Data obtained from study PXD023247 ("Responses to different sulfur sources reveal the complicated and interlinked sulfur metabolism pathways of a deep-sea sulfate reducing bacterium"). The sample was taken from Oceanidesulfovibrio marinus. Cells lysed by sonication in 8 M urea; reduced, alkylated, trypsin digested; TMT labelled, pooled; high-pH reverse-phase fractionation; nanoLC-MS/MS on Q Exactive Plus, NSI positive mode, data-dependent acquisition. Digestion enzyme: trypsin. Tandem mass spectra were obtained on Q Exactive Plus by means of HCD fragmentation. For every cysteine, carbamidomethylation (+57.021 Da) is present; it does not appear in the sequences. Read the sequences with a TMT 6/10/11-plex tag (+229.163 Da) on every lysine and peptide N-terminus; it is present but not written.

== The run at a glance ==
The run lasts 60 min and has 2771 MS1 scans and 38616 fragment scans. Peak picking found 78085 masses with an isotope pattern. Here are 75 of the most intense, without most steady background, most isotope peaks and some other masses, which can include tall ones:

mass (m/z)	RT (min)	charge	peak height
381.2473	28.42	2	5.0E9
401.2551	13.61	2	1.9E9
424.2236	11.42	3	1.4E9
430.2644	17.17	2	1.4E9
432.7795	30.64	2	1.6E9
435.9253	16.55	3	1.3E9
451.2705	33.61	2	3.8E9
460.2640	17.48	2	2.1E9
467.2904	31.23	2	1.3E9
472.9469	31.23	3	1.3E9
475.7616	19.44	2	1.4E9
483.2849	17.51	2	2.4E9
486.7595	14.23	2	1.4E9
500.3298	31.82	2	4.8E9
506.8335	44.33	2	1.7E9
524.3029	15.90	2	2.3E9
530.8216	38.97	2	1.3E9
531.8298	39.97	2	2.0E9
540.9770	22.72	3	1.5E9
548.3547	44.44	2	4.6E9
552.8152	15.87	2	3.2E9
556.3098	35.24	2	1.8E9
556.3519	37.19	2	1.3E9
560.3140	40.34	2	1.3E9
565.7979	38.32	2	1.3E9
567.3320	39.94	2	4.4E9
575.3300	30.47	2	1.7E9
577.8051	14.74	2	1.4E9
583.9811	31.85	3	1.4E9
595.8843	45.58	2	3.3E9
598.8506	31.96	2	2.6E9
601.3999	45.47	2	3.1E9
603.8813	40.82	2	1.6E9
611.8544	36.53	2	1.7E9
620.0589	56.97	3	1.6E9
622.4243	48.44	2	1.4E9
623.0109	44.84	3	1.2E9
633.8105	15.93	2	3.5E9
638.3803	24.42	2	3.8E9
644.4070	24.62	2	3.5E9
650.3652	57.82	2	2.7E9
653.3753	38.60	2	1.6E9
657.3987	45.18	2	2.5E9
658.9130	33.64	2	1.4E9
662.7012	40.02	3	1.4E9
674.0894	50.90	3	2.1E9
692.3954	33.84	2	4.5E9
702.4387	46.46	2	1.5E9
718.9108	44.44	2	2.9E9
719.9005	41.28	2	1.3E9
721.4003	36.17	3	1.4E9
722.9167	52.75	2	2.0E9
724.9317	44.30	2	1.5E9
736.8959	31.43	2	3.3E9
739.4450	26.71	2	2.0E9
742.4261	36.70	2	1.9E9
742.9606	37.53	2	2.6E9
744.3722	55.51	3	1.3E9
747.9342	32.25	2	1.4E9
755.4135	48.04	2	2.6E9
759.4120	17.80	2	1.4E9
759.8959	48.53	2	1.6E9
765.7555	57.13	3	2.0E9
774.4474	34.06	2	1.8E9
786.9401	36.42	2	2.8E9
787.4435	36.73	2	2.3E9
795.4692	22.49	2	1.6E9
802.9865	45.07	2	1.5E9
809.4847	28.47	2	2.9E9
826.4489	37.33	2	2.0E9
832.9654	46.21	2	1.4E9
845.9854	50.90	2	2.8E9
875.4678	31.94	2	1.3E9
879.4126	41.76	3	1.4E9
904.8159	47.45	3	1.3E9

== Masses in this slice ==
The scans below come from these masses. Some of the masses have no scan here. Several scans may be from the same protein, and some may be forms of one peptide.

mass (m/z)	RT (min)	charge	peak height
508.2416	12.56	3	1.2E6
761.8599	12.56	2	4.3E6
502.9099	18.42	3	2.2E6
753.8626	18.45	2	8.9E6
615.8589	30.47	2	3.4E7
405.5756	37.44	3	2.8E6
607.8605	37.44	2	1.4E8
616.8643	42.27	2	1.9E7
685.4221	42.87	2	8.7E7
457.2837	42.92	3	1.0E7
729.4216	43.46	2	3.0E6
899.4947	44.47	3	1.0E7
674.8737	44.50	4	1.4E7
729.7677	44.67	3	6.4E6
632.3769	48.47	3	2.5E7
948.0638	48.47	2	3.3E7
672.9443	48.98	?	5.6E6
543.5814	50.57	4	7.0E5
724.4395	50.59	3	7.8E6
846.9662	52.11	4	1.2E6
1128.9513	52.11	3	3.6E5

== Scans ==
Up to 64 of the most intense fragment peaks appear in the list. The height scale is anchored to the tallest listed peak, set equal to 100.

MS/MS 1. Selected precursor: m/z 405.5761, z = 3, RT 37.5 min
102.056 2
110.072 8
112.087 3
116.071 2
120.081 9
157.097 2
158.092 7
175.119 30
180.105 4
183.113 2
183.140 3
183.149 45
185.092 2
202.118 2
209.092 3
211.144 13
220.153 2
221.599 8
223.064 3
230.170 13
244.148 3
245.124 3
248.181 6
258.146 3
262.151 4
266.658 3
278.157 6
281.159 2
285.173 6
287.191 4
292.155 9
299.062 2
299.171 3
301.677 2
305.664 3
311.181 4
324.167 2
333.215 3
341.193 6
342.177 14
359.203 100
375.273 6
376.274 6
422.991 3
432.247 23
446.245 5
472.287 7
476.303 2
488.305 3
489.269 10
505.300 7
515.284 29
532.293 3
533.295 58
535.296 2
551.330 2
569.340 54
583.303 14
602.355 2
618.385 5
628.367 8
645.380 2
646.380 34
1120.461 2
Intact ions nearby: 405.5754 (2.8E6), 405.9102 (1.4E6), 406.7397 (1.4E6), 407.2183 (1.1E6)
Fragment annotation: y3+ at 359.203 | b3+ at 533.295 | y5+ at 569.340 | internal-LP-CO at 183.149 | b4+ at 646.380 | y1+ at 175.119 | b3-H2O+ at 515.284 | b2+ at 432.247 | y3-NH3+ at 342.177 | internal-LP at 211.144 | tag ion at 230.170 | b4-H2O+ at 628.367 | y1-NH3+ at 158.092 | y4+ at 472.287 | a3+ at 505.300 | y5++ at 285.173 | y3-H2O+ at 341.193 | a4+ at 618.385 | y3++ at 180.105 | y2+ at 262.151 | y2-NH3+ at 245.124 | imm(R-NH3) at 112.087 | a1+ at 333.215 | internal-PS at 185.092 | y5-H2O+ at 551.330 | internal-PS-CO at 157.097
Top hit: MATLPIPSR - firm
Source protein: Transmembrane protein (Alph_Pro_TM) (E8L03_12550, A0ABX6NHS3)

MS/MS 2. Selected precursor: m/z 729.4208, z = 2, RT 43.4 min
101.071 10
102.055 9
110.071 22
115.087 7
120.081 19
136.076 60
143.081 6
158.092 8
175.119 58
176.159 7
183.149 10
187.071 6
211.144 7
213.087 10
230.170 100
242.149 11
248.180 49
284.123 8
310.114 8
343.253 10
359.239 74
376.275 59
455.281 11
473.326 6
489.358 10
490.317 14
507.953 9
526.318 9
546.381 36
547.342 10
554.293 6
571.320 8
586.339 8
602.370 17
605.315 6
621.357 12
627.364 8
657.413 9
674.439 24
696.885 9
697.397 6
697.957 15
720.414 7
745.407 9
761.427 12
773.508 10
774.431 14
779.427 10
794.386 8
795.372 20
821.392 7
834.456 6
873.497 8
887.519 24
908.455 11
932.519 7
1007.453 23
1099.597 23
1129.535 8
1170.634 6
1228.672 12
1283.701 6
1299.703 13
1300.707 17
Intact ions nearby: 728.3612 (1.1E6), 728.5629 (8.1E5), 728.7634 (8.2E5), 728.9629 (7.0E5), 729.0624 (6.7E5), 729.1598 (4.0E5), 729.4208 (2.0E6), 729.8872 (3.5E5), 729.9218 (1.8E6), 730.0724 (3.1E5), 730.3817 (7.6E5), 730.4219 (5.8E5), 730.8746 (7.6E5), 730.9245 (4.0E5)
Fragment annotation: tag ion at 230.170 | y3+ at 359.239 | y1+ at 175.119 | b6+ at 887.519 | b8+ at 1099.597 | imm(F) at 120.081 | b5+ at 774.431 | b2+ at 455.281 | imm(Q) at 101.071 | b3+ at 526.318 | b4+ at 627.364 | y1-NH3+ at 158.092 | internal-PDA at 284.123 | y5+ at 571.320 | y8+ at 932.519 | p-H2O++ at 720.414 | b9+ at 1170.634 | y5-NH3+ at 554.293
Top hit: PQATFLPDALR - firm
Source protein: Thioredoxin reductase (trxB, A0A6P1ZID3)

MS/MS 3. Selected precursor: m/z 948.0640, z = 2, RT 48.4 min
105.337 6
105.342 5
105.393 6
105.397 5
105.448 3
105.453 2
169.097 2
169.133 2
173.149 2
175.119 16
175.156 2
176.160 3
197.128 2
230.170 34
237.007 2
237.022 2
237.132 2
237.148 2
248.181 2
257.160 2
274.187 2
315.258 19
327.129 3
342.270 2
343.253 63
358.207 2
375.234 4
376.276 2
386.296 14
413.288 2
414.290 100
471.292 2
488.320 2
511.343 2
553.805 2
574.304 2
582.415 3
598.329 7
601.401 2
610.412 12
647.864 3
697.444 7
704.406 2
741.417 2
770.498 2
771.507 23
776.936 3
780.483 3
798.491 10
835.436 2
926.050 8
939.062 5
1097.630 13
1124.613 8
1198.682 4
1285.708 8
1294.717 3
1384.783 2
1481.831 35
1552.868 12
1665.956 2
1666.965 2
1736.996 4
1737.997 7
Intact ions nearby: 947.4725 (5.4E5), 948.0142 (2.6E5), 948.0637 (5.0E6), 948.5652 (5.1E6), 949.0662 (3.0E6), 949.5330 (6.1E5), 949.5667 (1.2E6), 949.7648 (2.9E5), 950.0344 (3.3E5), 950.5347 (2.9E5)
Fragment annotation: b2+ at 414.290 | b1+ at 343.253 | y14+ at 1481.831 | tag ion at 230.170 | y7+ at 771.507 | a1+ at 315.258 | y1+ at 175.119 | a2+ at 386.296 | y10+ at 1097.630 | y15+ at 1552.868 | b4+ at 610.412 | b6+ at 798.491 | y12+ at 1285.708 | b9+ at 1124.613 | b5+ at 697.444 | p-H2O++ at 939.062 | y3+ at 375.234 | y11+ at 1198.682 | a4+ at 582.415 | b6-H2O+ at 780.483 | b11+ at 1294.717 | y15++ at 776.936 | internal-PND at 327.129 | y5+ at 601.401 | internal-PV-CO at 169.133 | b3+ at 511.343 | internal-PV at 197.128 | y14++ at 741.417 | y4+ at 488.320 | y13+ at 1384.783 | y2+ at 274.187 | y3-NH3+ at 358.207 | a6+ at 770.498 | y2-NH3+ at 257.160 | y4-NH3+ at 471.292 | internal-AP at 169.097
Top hit: LAPVSTPNDAVLLTVR - firm
Source protein: Molybdopterin adenylyltransferase (DQK91_01535, A0A6P1ZM72)

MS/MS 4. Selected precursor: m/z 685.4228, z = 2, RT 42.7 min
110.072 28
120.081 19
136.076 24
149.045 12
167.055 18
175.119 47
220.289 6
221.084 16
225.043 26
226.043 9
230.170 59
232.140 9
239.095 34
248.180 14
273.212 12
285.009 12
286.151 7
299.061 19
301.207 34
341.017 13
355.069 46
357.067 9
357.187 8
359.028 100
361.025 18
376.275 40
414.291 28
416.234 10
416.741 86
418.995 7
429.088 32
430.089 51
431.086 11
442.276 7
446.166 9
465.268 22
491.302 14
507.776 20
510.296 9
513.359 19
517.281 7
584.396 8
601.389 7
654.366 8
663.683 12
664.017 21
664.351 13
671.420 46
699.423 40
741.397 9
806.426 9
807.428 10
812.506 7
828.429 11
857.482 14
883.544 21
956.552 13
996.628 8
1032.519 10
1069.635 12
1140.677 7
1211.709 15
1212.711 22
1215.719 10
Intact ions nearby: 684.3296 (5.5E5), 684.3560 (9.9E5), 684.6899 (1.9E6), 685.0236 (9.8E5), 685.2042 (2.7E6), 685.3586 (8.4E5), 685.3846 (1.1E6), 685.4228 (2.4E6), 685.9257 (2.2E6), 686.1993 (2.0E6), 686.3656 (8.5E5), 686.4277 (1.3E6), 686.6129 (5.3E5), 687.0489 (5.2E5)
Fragment annotation: tag ion at 230.170 | y1+ at 175.119 | y6+ at 671.420 | b5+ at 699.423 | b1+ at 301.207 | b2+ at 414.291 | b7+ at 883.544 | b3+ at 513.359 | y8+ at 857.482 | y9+ at 956.552 | y10+ at 1069.635 | a1+ at 273.212 | y3-NH3+ at 357.187 | b8+ at 996.628 | b4+ at 584.396 | b6+ at 812.506 | y2-NH3+ at 286.151
Top hit: ALVADLAIAQR - firm
Source protein: Molybdopterin adenylyltransferase (DQK91_01535, A0A6P1ZM72)

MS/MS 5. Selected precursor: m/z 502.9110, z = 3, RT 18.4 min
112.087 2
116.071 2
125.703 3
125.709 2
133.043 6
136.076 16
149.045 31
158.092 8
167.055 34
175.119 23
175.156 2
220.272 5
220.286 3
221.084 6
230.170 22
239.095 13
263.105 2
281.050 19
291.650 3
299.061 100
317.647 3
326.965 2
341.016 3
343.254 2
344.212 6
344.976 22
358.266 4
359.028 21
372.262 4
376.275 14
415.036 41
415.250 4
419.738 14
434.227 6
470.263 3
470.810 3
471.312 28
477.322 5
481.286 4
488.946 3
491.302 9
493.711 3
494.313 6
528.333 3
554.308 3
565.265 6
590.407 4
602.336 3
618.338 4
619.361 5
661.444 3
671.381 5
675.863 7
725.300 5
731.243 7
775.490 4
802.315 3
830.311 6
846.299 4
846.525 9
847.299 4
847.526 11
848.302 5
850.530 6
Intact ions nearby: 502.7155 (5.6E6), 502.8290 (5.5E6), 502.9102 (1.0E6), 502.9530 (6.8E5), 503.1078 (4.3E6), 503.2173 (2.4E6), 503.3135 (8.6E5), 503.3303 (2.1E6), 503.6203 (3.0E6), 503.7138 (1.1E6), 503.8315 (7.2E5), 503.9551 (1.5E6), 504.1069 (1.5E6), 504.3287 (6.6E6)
Fragment annotation: tag ion at 230.170 | imm(Y) at 136.076 | y1+ at 376.275 | y2+ at 491.302 | b2+ at 434.227 | imm(C(cam)) at 133.043 | b3+ at 565.265 | y3+ at 619.361 | b4+ at 725.300 | y1-H2O+ at 358.266 | y3-NH3+ at 602.336
Top hit: GM(ox)MCYQDK - good
Source protein: Thioredoxin reductase (trxB, A0A6P1ZID3)

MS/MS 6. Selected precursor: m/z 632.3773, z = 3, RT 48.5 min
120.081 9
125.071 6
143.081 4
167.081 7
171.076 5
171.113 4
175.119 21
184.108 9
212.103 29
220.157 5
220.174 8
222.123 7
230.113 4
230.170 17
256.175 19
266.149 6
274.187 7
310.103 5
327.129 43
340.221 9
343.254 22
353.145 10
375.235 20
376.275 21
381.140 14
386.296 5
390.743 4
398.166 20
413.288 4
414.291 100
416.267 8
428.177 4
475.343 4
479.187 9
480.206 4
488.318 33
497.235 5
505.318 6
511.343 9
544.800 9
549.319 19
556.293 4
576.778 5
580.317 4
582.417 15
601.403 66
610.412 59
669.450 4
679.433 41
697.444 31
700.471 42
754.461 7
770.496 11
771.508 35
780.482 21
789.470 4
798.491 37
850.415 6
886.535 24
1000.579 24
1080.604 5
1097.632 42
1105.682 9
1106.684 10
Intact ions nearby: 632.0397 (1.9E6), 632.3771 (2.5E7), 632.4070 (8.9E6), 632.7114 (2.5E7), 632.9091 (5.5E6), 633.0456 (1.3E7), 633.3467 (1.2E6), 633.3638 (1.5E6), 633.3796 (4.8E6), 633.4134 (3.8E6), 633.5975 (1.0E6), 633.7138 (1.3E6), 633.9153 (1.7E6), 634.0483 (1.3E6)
Same neutral mass as scan 3, at another charge and at about the same time. The peaks in common include that scan's b6+, y1+, y2+, y3+, y4+, y5+, y7+ and y10+.
Fragment annotation: b2+ at 414.291 | y5+ at 601.403 | b4+ at 610.412 | internal-PND at 327.129 | y10+ at 1097.632 | y6+ at 700.471 | b5-H2O+ at 679.433 | b6+ at 798.491 | y7+ at 771.508 | y4+ at 488.318 | b5+ at 697.444 | internal-PN at 212.103 | y8+ at 886.535 | y9+ at 1000.579 | b1+ at 343.254 | b6-H2O+ at 780.482 | y1+ at 175.119 | y3+ at 375.235 | internal-PNDA at 398.166 | y2-H2O+ at 256.175 | y10++ at 549.319 | tag ion at 230.170 | a4+ at 582.417 | a6+ at 770.496 | internal-PN-CO at 184.108 | b3+ at 511.343 | y2+ at 274.187 | a2+ at 386.296 | y10-NH3+ at 1080.604 | internal-PNDAV at 497.235 | internal-AV at 171.113 | a5+ at 669.450 | internal-TPND at 428.177
Top hit: LAPVSTPNDAVLLTVR - firm
Source protein: Molybdopterin adenylyltransferase (DQK91_01535, A0A6P1ZM72)

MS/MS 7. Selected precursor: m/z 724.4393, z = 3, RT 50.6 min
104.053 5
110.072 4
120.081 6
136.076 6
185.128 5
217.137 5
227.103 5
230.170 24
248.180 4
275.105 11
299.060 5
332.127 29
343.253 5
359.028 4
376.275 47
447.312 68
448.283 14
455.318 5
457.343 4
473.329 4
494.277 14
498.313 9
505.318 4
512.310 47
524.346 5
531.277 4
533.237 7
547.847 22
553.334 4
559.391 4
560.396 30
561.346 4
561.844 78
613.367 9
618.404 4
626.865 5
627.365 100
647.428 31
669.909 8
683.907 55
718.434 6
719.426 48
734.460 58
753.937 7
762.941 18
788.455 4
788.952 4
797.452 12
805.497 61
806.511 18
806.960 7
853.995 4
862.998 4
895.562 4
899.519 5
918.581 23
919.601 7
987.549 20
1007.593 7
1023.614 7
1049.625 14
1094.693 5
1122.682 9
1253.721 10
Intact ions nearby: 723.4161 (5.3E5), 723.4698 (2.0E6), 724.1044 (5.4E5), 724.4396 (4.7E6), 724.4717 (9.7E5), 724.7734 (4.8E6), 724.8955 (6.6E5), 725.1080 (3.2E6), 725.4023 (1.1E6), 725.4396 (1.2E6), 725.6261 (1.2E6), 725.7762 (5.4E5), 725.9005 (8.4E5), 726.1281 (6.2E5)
Fragment annotation: b9++ at 627.365 | b8++ at 561.844 | y2+ at 447.312 | y6+ at 805.497 | y5+ at 734.460 | b10++ at 683.907 | b11++ at 719.426 | b7++ at 512.310 | y1+ at 376.275 | y4+ at 647.428 | y3+ at 560.396 | tag ion at 230.170 | y7+ at 918.581 | b12++ at 762.941 | y8+ at 1049.625 | b6++ at 448.283 | b13-H2O++ at 797.452 | b9+ at 1253.721 | b8+ at 1122.682 | b12-H2O++ at 753.937 | b7+ at 1023.614 | p-H2O+++ at 718.434 | imm(M) at 104.053 | a8+ at 1094.693 | internal-IA at 185.128 | b14++ at 862.998 | b14-H2O++ at 853.995 | b6+ at 895.562 | y13++ M+1 at 788.952 | b8-NH3++ at 553.334 | y13++ at 788.455
Top hit: RLPGLEQVMIASSLAK - firm
Source protein: Molybdopterin adenylyltransferase (DQK91_01535, A0A6P1ZM72)

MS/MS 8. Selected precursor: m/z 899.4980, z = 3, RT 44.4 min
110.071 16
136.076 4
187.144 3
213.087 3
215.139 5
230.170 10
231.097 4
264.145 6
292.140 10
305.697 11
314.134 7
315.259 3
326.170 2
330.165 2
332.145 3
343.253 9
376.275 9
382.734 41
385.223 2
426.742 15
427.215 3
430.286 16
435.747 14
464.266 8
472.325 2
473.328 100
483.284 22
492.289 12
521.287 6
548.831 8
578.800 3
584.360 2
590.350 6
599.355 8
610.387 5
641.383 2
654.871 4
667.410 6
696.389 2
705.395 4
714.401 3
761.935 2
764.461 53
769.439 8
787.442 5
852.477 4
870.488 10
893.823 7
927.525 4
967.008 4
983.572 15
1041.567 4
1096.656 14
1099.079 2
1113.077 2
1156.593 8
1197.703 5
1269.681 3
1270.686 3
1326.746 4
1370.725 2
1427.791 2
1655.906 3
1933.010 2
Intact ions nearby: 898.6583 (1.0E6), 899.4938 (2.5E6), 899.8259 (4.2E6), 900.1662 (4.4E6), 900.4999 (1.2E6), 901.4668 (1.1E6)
Fragment annotation: y2+ at 473.328 | y5+ at 764.461 | y5++ at 382.734 | imm(H) at 110.071 | b2+ at 430.286 | b8+ at 983.572 | b9+ at 1096.656 | y3++ at 305.697 | internal-PGH at 292.140 | b7+ at 870.488 | tag ion at 230.170 | b1+ at 343.253 | y1+ at 376.275 | y6++ at 464.266 | b6+ at 769.439 | y8+ at 1156.593 | p-NH3+++ at 893.823 | internal-TET-H2O at 314.134 | y7++ at 521.287 | y4+ at 667.410 | y3+ at 610.387 | internal-TL at 215.139 | b10+ at 1197.703 | y6+ at 927.525 | y7+ at 1041.567 | imm(Y) at 136.076 | b7-H2O+ at 852.477 | internal-TE at 231.097 | b11+ at 1326.746 | internal-TET at 332.145 | y8++ at 578.800 | internal-TL-CO at 187.144 | y9+ M+1 at 1270.686 | y9+ at 1269.681 | internal-TE-H2O at 213.087 | b14+ at 1655.906 | a1+ at 315.259 | y10+ at 1370.725 | b16+ at 1933.010 | b12+ at 1427.791 | internal-TID at 330.165 | b5+ at 641.383 | b4+ at 584.360
Top hit: LSPGGQTLLTETIDNYPGHPK - firm
Source protein: Thioredoxin reductase (trxB, A0A6P1ZID3)

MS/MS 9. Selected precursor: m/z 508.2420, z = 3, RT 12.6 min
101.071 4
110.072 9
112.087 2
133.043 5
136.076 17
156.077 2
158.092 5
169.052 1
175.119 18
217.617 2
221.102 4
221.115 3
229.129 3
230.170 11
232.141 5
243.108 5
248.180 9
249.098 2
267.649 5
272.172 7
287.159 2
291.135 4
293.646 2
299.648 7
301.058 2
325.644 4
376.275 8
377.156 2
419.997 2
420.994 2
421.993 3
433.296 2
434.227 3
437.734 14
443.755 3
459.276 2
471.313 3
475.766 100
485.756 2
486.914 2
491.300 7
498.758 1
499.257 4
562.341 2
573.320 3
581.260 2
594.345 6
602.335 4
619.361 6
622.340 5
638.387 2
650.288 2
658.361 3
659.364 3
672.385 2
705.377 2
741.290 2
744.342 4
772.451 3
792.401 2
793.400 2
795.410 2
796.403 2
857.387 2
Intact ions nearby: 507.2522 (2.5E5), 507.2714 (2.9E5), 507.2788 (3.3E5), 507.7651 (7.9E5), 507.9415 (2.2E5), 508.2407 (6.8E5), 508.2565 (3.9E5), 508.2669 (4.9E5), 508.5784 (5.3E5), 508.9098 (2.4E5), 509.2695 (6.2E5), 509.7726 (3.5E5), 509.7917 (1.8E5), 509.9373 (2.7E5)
Against scan 5, this peptide measures about 15.99 Da heavier. Recurring here: scan 5's b2+, y1+, y2+ and y3+. Moved by the same mass: that scan's b3+ to 581.260, b4+ to 741.290.
Fragment annotation: imm(Y) at 136.076 | tag ion at 230.170 | y1+ at 376.275 | y2+ at 491.300 | y3+ at 619.361 | imm(C(cam)) at 133.043 | imm(Q) at 101.071 | y3-NH3+ at 602.335 | b2+ at 434.227 | b3+ at 581.260 | b4+ at 741.290
Top hit: GM(ox)M(ox)CYQDK - good
Source protein: Thioredoxin reductase (trxB, A0A6P1ZID3)

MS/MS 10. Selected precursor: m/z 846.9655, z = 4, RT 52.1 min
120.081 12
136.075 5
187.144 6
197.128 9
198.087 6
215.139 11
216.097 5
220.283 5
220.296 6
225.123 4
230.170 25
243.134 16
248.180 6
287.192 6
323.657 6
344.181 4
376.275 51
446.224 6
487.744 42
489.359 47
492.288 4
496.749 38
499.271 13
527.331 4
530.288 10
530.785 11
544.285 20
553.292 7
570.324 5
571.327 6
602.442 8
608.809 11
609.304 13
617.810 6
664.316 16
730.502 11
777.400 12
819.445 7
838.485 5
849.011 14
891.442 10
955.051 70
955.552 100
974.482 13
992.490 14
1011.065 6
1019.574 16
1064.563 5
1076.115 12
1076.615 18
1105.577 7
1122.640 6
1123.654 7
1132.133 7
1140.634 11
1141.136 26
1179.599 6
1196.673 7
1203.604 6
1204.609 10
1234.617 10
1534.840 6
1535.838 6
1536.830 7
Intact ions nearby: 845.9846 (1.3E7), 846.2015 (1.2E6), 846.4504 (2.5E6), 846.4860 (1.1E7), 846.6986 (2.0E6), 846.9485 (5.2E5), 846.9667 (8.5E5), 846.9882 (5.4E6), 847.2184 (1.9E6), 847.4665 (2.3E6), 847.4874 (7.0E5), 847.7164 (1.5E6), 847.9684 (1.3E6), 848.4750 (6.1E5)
Fragment annotation: y15++ M+1 at 955.552 | y15++ at 955.051 | y1+ at 376.275 | y2+ at 489.359 | y18++ M+1 at 1141.136 | tag ion at 230.170 | y17++ M+1 at 1076.615 | y16++ at 1019.574 | b4+ at 664.316 | y13++ at 849.011 | b7+ at 992.490 | b7-H2O+ at 974.482 | b3-H2O+ at 499.271 | b5+ at 777.400 | y17++ at 1076.115 | y18++ at 1140.634 | y4+ at 730.502 | b6+ at 891.442 | b9+ at 1234.617 | y3+ at 602.442 | b8+ at 1105.577 | y16-NH3++ at 1011.065 | internal-TIE at 344.181
Top hit: AESM(ox)LNTIEIEPDTAARPELIDQLIK - firm
Source protein: Transmembrane protein (Alph_Pro_TM) (E8L03_12550, A0ABX6NHS3)

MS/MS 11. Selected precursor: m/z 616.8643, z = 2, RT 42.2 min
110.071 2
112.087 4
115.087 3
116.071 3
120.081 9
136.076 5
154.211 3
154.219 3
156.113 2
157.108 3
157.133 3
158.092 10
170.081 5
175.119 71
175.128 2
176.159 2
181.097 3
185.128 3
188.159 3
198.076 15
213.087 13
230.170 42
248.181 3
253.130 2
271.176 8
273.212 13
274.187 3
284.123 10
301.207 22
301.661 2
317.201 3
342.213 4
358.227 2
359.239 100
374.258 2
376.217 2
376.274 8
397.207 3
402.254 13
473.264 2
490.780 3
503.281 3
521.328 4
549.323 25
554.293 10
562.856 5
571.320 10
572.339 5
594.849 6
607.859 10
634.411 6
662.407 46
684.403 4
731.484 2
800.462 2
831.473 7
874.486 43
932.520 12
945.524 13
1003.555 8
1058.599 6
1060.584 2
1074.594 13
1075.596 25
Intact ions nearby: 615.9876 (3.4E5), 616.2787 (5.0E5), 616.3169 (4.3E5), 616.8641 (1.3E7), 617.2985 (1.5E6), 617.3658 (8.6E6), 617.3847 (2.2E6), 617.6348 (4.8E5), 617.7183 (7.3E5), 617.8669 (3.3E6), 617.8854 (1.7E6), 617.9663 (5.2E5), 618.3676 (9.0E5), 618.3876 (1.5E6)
Compared with scan 2, the neutral mass is about 225.11 Da lighter. Shared peaks include scan 2's y1+, y3+, y5+ and y8+. Moved by the same mass: that scan's b3+ to 301.207 (b1+ here), b4+ to 402.254 (b2+ here), b5+ to 549.323 (b3+ here), b6+ to 662.407 (b4+ here), b8+ to 874.486 (b6+ here).
Fragment annotation: y3+ at 359.239 | y1+ at 175.119 | b4+ at 662.407 | b6+ at 874.486 | tag ion at 230.170 | b3+ at 549.323 | b1+ at 301.207 | a1+ at 273.212 | b7+ at 945.524 | b2+ at 402.254 | internal-PD at 213.087 | y8+ at 932.520 | y5-NH3+ at 554.293 | internal-PDA at 284.123 | p-H2O++ at 607.859 | y5+ at 571.320 | y1-NH3+ at 158.092 | imm(F) at 120.081 | y2-NH3+ at 271.176 | y7+ at 831.473 | b8+ at 1058.599 | a4+ at 634.411 | imm(R-NH3) at 112.087 | y3-NH3+ at 342.213 | y6+ at 684.403 | a3+ at 521.328 | internal-LPDA at 397.207 | internal-AL at 185.128 | internal-AL-CO at 157.133 | y1-H2O+ at 157.108 | a2+ at 374.258
Top hit: ATFLPDALR - firm
Source protein: Thioredoxin reductase (trxB, A0A6P1ZID3)

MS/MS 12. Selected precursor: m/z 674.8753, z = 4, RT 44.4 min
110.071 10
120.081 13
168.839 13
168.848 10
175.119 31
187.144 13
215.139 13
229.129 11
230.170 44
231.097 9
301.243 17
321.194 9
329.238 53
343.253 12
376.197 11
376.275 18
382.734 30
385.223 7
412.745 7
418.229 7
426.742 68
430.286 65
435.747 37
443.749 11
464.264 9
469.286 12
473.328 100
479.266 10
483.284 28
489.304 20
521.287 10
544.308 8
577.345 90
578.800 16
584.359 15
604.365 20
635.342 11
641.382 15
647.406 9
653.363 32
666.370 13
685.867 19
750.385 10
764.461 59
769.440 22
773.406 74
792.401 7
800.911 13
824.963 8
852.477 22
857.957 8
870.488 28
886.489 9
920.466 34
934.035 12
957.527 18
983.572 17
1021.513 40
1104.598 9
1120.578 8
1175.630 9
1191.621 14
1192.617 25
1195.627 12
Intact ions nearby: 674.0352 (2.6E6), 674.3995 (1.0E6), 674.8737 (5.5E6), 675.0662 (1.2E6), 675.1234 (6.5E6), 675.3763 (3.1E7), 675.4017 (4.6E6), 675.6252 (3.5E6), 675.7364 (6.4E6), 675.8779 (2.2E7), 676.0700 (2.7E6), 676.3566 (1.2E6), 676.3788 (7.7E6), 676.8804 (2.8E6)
The same neutral mass as scan 8, in a different charge state and at about the same time. The peaks in common include scan 8's b8+, y1+, y2+, y5+, y5++, y6++, y7++ and y8++.
Fragment annotation: y2+ at 473.328 | b2+ at 430.286 | y5+ at 764.461 | tag ion at 230.170 | y5++ at 382.734 | b7+ at 870.488 | b7-H2O+ at 852.477 | b6+ at 769.440 | y10++ at 685.867 | y1+ at 376.275 | b8+ at 983.572 | y8++ at 578.800 | b4+ at 584.359 | b5+ at 641.382 | y12++ at 800.911 | b1+ at 343.253 | y9++ at 635.342 | y11++ at 750.385 | imm(H) at 110.071 | y7++ at 521.287 | y6++ at 464.264 | y12-NH3++ at 792.401
Top hit: LSPGGQTLLTETIDNYPGHPK - firm
Source protein: Thioredoxin reductase (trxB, A0A6P1ZID3)
Probably co-isolated: VTPMDIAFAR/2 at m/z 675.38, with y1+ at 175.119 | y5+ at 577.345 | b5+ at 773.406 | b6+ at 886.489 | y8+ at 920.466 | b7+ at 957.527 | y9+ at 1021.513 | b8+ at 1104.598 | b9+ at 1175.630

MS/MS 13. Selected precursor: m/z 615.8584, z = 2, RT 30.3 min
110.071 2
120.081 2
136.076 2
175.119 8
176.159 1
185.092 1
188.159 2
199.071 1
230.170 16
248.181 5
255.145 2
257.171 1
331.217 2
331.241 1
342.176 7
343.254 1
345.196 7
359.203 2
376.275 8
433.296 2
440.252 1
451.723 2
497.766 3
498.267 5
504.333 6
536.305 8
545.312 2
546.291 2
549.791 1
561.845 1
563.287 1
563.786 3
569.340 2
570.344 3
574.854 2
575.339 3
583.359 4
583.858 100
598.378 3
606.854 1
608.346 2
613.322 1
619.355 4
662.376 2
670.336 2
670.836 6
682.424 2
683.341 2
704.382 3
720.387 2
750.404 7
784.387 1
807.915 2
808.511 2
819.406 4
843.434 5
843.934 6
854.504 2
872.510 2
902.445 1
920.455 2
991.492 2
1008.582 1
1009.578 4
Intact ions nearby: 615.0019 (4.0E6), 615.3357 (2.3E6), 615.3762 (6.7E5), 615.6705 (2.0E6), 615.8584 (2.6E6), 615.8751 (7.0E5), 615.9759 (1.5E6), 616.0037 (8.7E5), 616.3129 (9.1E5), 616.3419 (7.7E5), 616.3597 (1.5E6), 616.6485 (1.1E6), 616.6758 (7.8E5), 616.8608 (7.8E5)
Against scan 1, this peptide measures about 16.00 Da heavier. Shared peaks include that scan's y1+, y3+ and y5+. Shifted by that mass: that scan's b4+ to 662.376.
Fragment annotation: p-CH4SO++ at 583.858 | tag ion at 230.170 | y1+ at 175.119 | y3-NH3+ at 342.176 | b4-CH4SO+ at 598.378 | b6-CH4SO+ at 808.511 | y5+ at 569.340 | y8+ at 854.504 | y6+ at 682.424 | y3+ at 359.203 | b4+ at 662.376 | b6+ at 872.510 | p-H2O++ at 606.854
Top hit: M(ox)ATLPIPSR - fair
Source protein: Transmembrane protein (Alph_Pro_TM) (E8L03_12550, A0ABX6NHS3), if the peptide is right

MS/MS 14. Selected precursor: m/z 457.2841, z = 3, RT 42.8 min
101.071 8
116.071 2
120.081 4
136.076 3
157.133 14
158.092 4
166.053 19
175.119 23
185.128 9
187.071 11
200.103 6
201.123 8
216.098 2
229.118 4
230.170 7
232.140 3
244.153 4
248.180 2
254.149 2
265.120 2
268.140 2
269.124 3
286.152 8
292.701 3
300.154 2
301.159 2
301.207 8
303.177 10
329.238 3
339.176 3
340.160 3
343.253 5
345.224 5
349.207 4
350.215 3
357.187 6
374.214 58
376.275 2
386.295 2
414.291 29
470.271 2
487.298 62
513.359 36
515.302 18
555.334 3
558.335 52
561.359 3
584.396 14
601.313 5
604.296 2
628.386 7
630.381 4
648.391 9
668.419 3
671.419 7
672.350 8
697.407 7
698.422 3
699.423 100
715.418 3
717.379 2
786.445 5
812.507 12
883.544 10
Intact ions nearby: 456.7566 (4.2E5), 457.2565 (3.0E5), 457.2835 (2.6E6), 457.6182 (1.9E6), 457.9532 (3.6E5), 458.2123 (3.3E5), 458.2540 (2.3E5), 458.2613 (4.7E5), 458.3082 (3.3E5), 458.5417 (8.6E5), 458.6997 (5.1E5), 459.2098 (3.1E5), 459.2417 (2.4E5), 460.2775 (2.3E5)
The same neutral mass as scan 4, at another charge and at about the same time. The peaks in common include scan 4's b2+, b3+, b4+, b5+, b6+, b7+, y1+ and y6+.
Fragment annotation: b5+ at 699.423 | y4+ at 487.298 | y3+ at 374.214 | y5+ at 558.335 | b3+ at 513.359 | b2+ at 414.291 | y1+ at 175.119 | internal-LA-CO at 157.133 | b4+ at 584.396 | b6+ at 812.507 | internal-AD at 187.071 | y2+ at 303.177 | b7+ at 883.544 | internal-LA at 185.128 | imm(Q) at 101.071 | internal-DL-CO at 201.123 | y2-NH3+ at 286.152 | b1+ at 301.207 | tag ion at 230.170 | y6+ at 671.419 | y3-NH3+ at 357.187 | internal-AQ at 200.103 | y7+ at 786.445 | y4++ at 244.153 | internal-DL at 229.118 | y1-NH3+ at 158.092 | a2+ at 386.295 | y4-NH3+ at 470.271 | internal-ADL at 300.154
Top hit: ALVADLAIAQR - firm
Source protein: Molybdopterin adenylyltransferase (DQK91_01535, A0A6P1ZM72)

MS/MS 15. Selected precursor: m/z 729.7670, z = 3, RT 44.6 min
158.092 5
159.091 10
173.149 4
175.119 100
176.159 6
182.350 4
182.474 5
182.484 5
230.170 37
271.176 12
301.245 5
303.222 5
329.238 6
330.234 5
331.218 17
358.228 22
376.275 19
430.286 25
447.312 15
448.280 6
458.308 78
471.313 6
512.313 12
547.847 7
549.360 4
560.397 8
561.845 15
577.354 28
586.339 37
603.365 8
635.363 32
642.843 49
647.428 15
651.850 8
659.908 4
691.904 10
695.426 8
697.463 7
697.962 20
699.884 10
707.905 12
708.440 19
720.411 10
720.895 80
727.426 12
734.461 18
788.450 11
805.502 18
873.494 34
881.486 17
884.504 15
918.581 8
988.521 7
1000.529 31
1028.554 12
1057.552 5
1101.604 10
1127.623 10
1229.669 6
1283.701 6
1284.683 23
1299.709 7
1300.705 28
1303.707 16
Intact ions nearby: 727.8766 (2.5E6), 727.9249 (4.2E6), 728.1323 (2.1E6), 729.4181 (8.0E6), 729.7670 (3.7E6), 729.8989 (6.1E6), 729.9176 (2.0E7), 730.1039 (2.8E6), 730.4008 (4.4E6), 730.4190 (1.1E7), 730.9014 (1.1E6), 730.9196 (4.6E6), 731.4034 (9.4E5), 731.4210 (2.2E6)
Against scan 7, the neutral mass is about 15.98 Da heavier. Shared peaks include scan 7's b8++, y1+, y2+, y3+, y4+, y5+, y6+ and y7+. Moved by the same mass, divided by the ion's charge: scan 7's b9++ to 635.363, b10++ to 691.904, b11++ to 727.426.
Fragment annotation: tag ion at 230.170 | b9++ at 635.363 | y2-NH3+ at 430.286 | y1+ at 376.275 | p-CH4SO+++ at 708.440 | y6+ at 805.502 | y5+ at 734.461 | y2+ at 447.312 | y4+ at 647.428 | b8++ at 561.845 | b11++ at 727.426 | b7++ at 512.313 | b10++ at 691.904 | y7+ at 918.581 | y3+ at 560.397 | b6++ at 448.280
Top hit: RLPGLEQVM(ox)IASSLAK - firm
Source protein: Molybdopterin adenylyltransferase (DQK91_01535, A0A6P1ZM72)
Probably co-isolated: QLDGLQWTLR/2 at m/z 729.92, with y1+ at 175.119 | b2+ at 471.313 | b3+ at 586.339 | y7+ at 873.494 | b6+ at 884.504 | y8+ at 988.521 | y9+ at 1101.604

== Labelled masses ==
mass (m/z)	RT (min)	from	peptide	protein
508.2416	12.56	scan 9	GM(ox)M(ox)CYQDK	trxB
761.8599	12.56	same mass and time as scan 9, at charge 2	GM(ox)M(ox)CYQDK	trxB
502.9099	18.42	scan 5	GM(ox)MCYQDK	trxB
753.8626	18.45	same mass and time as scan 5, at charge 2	GM(ox)MCYQDK	trxB
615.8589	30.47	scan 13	M(ox)ATLPIPSR (uncertain)	Transmembrane protein (Alph_Pro_TM) (A0ABX6NHS3), if the peptide is right
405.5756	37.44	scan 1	MATLPIPSR	Transmembrane protein (Alph_Pro_TM) (A0ABX6NHS3)
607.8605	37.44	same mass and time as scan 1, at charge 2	MATLPIPSR	Transmembrane protein (Alph_Pro_TM) (A0ABX6NHS3)
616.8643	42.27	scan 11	ATFLPDALR	trxB
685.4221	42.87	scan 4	ALVADLAIAQR	Molybdopterin adenylyltransferase (A0A6P1ZM72)
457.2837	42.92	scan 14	ALVADLAIAQR	Molybdopterin adenylyltransferase (A0A6P1ZM72)
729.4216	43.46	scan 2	PQATFLPDALR	trxB
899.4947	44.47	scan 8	LSPGGQTLLTETIDNYPGHPK	trxB
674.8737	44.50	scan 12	LSPGGQTLLTETIDNYPGHPK	trxB
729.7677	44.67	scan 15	RLPGLEQVM(ox)IASSLAK	Molybdopterin adenylyltransferase (A0A6P1ZM72)
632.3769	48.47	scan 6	LAPVSTPNDAVLLTVR	Molybdopterin adenylyltransferase (A0A6P1ZM72)
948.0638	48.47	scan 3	LAPVSTPNDAVLLTVR	Molybdopterin adenylyltransferase (A0A6P1ZM72)
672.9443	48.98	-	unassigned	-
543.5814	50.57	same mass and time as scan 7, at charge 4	RLPGLEQVMIASSLAK	Molybdopterin adenylyltransferase (A0A6P1ZM72)
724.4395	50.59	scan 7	RLPGLEQVMIASSLAK	Molybdopterin adenylyltransferase (A0A6P1ZM72)
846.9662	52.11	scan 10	AESM(ox)LNTIEIEPDTAARPELIDQLIK	Transmembrane protein (Alph_Pro_TM) (A0ABX6NHS3)
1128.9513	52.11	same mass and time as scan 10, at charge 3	AESM(ox)LNTIEIEPDTAARPELIDQLIK	Transmembrane protein (Alph_Pro_TM) (A0ABX6NHS3)

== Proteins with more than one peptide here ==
- Scans 1 and 10: 2 peptides of Transmembrane protein (Alph_Pro_TM) (E8L03_12550, A0ABX6NHS3). These scans cover residues 117-142 and 170-178 of its 252 residues. Scan 13 may belong here too.
- Scans 2, 5, 8, 9, 11 and 12: 4 peptides of Thioredoxin reductase (trxB, A0A6P1ZID3). These scans cover residues 35-55, 180-187 and 240-250 of its 305 residues.
- Scans 3, 4, 6, 7, 14 and 15: 3 peptides of Molybdopterin adenylyltransferase (DQK91_01535, A0A6P1ZM72). These scans cover residues 16-31, 123-133 and 162-177 of its 234 residues.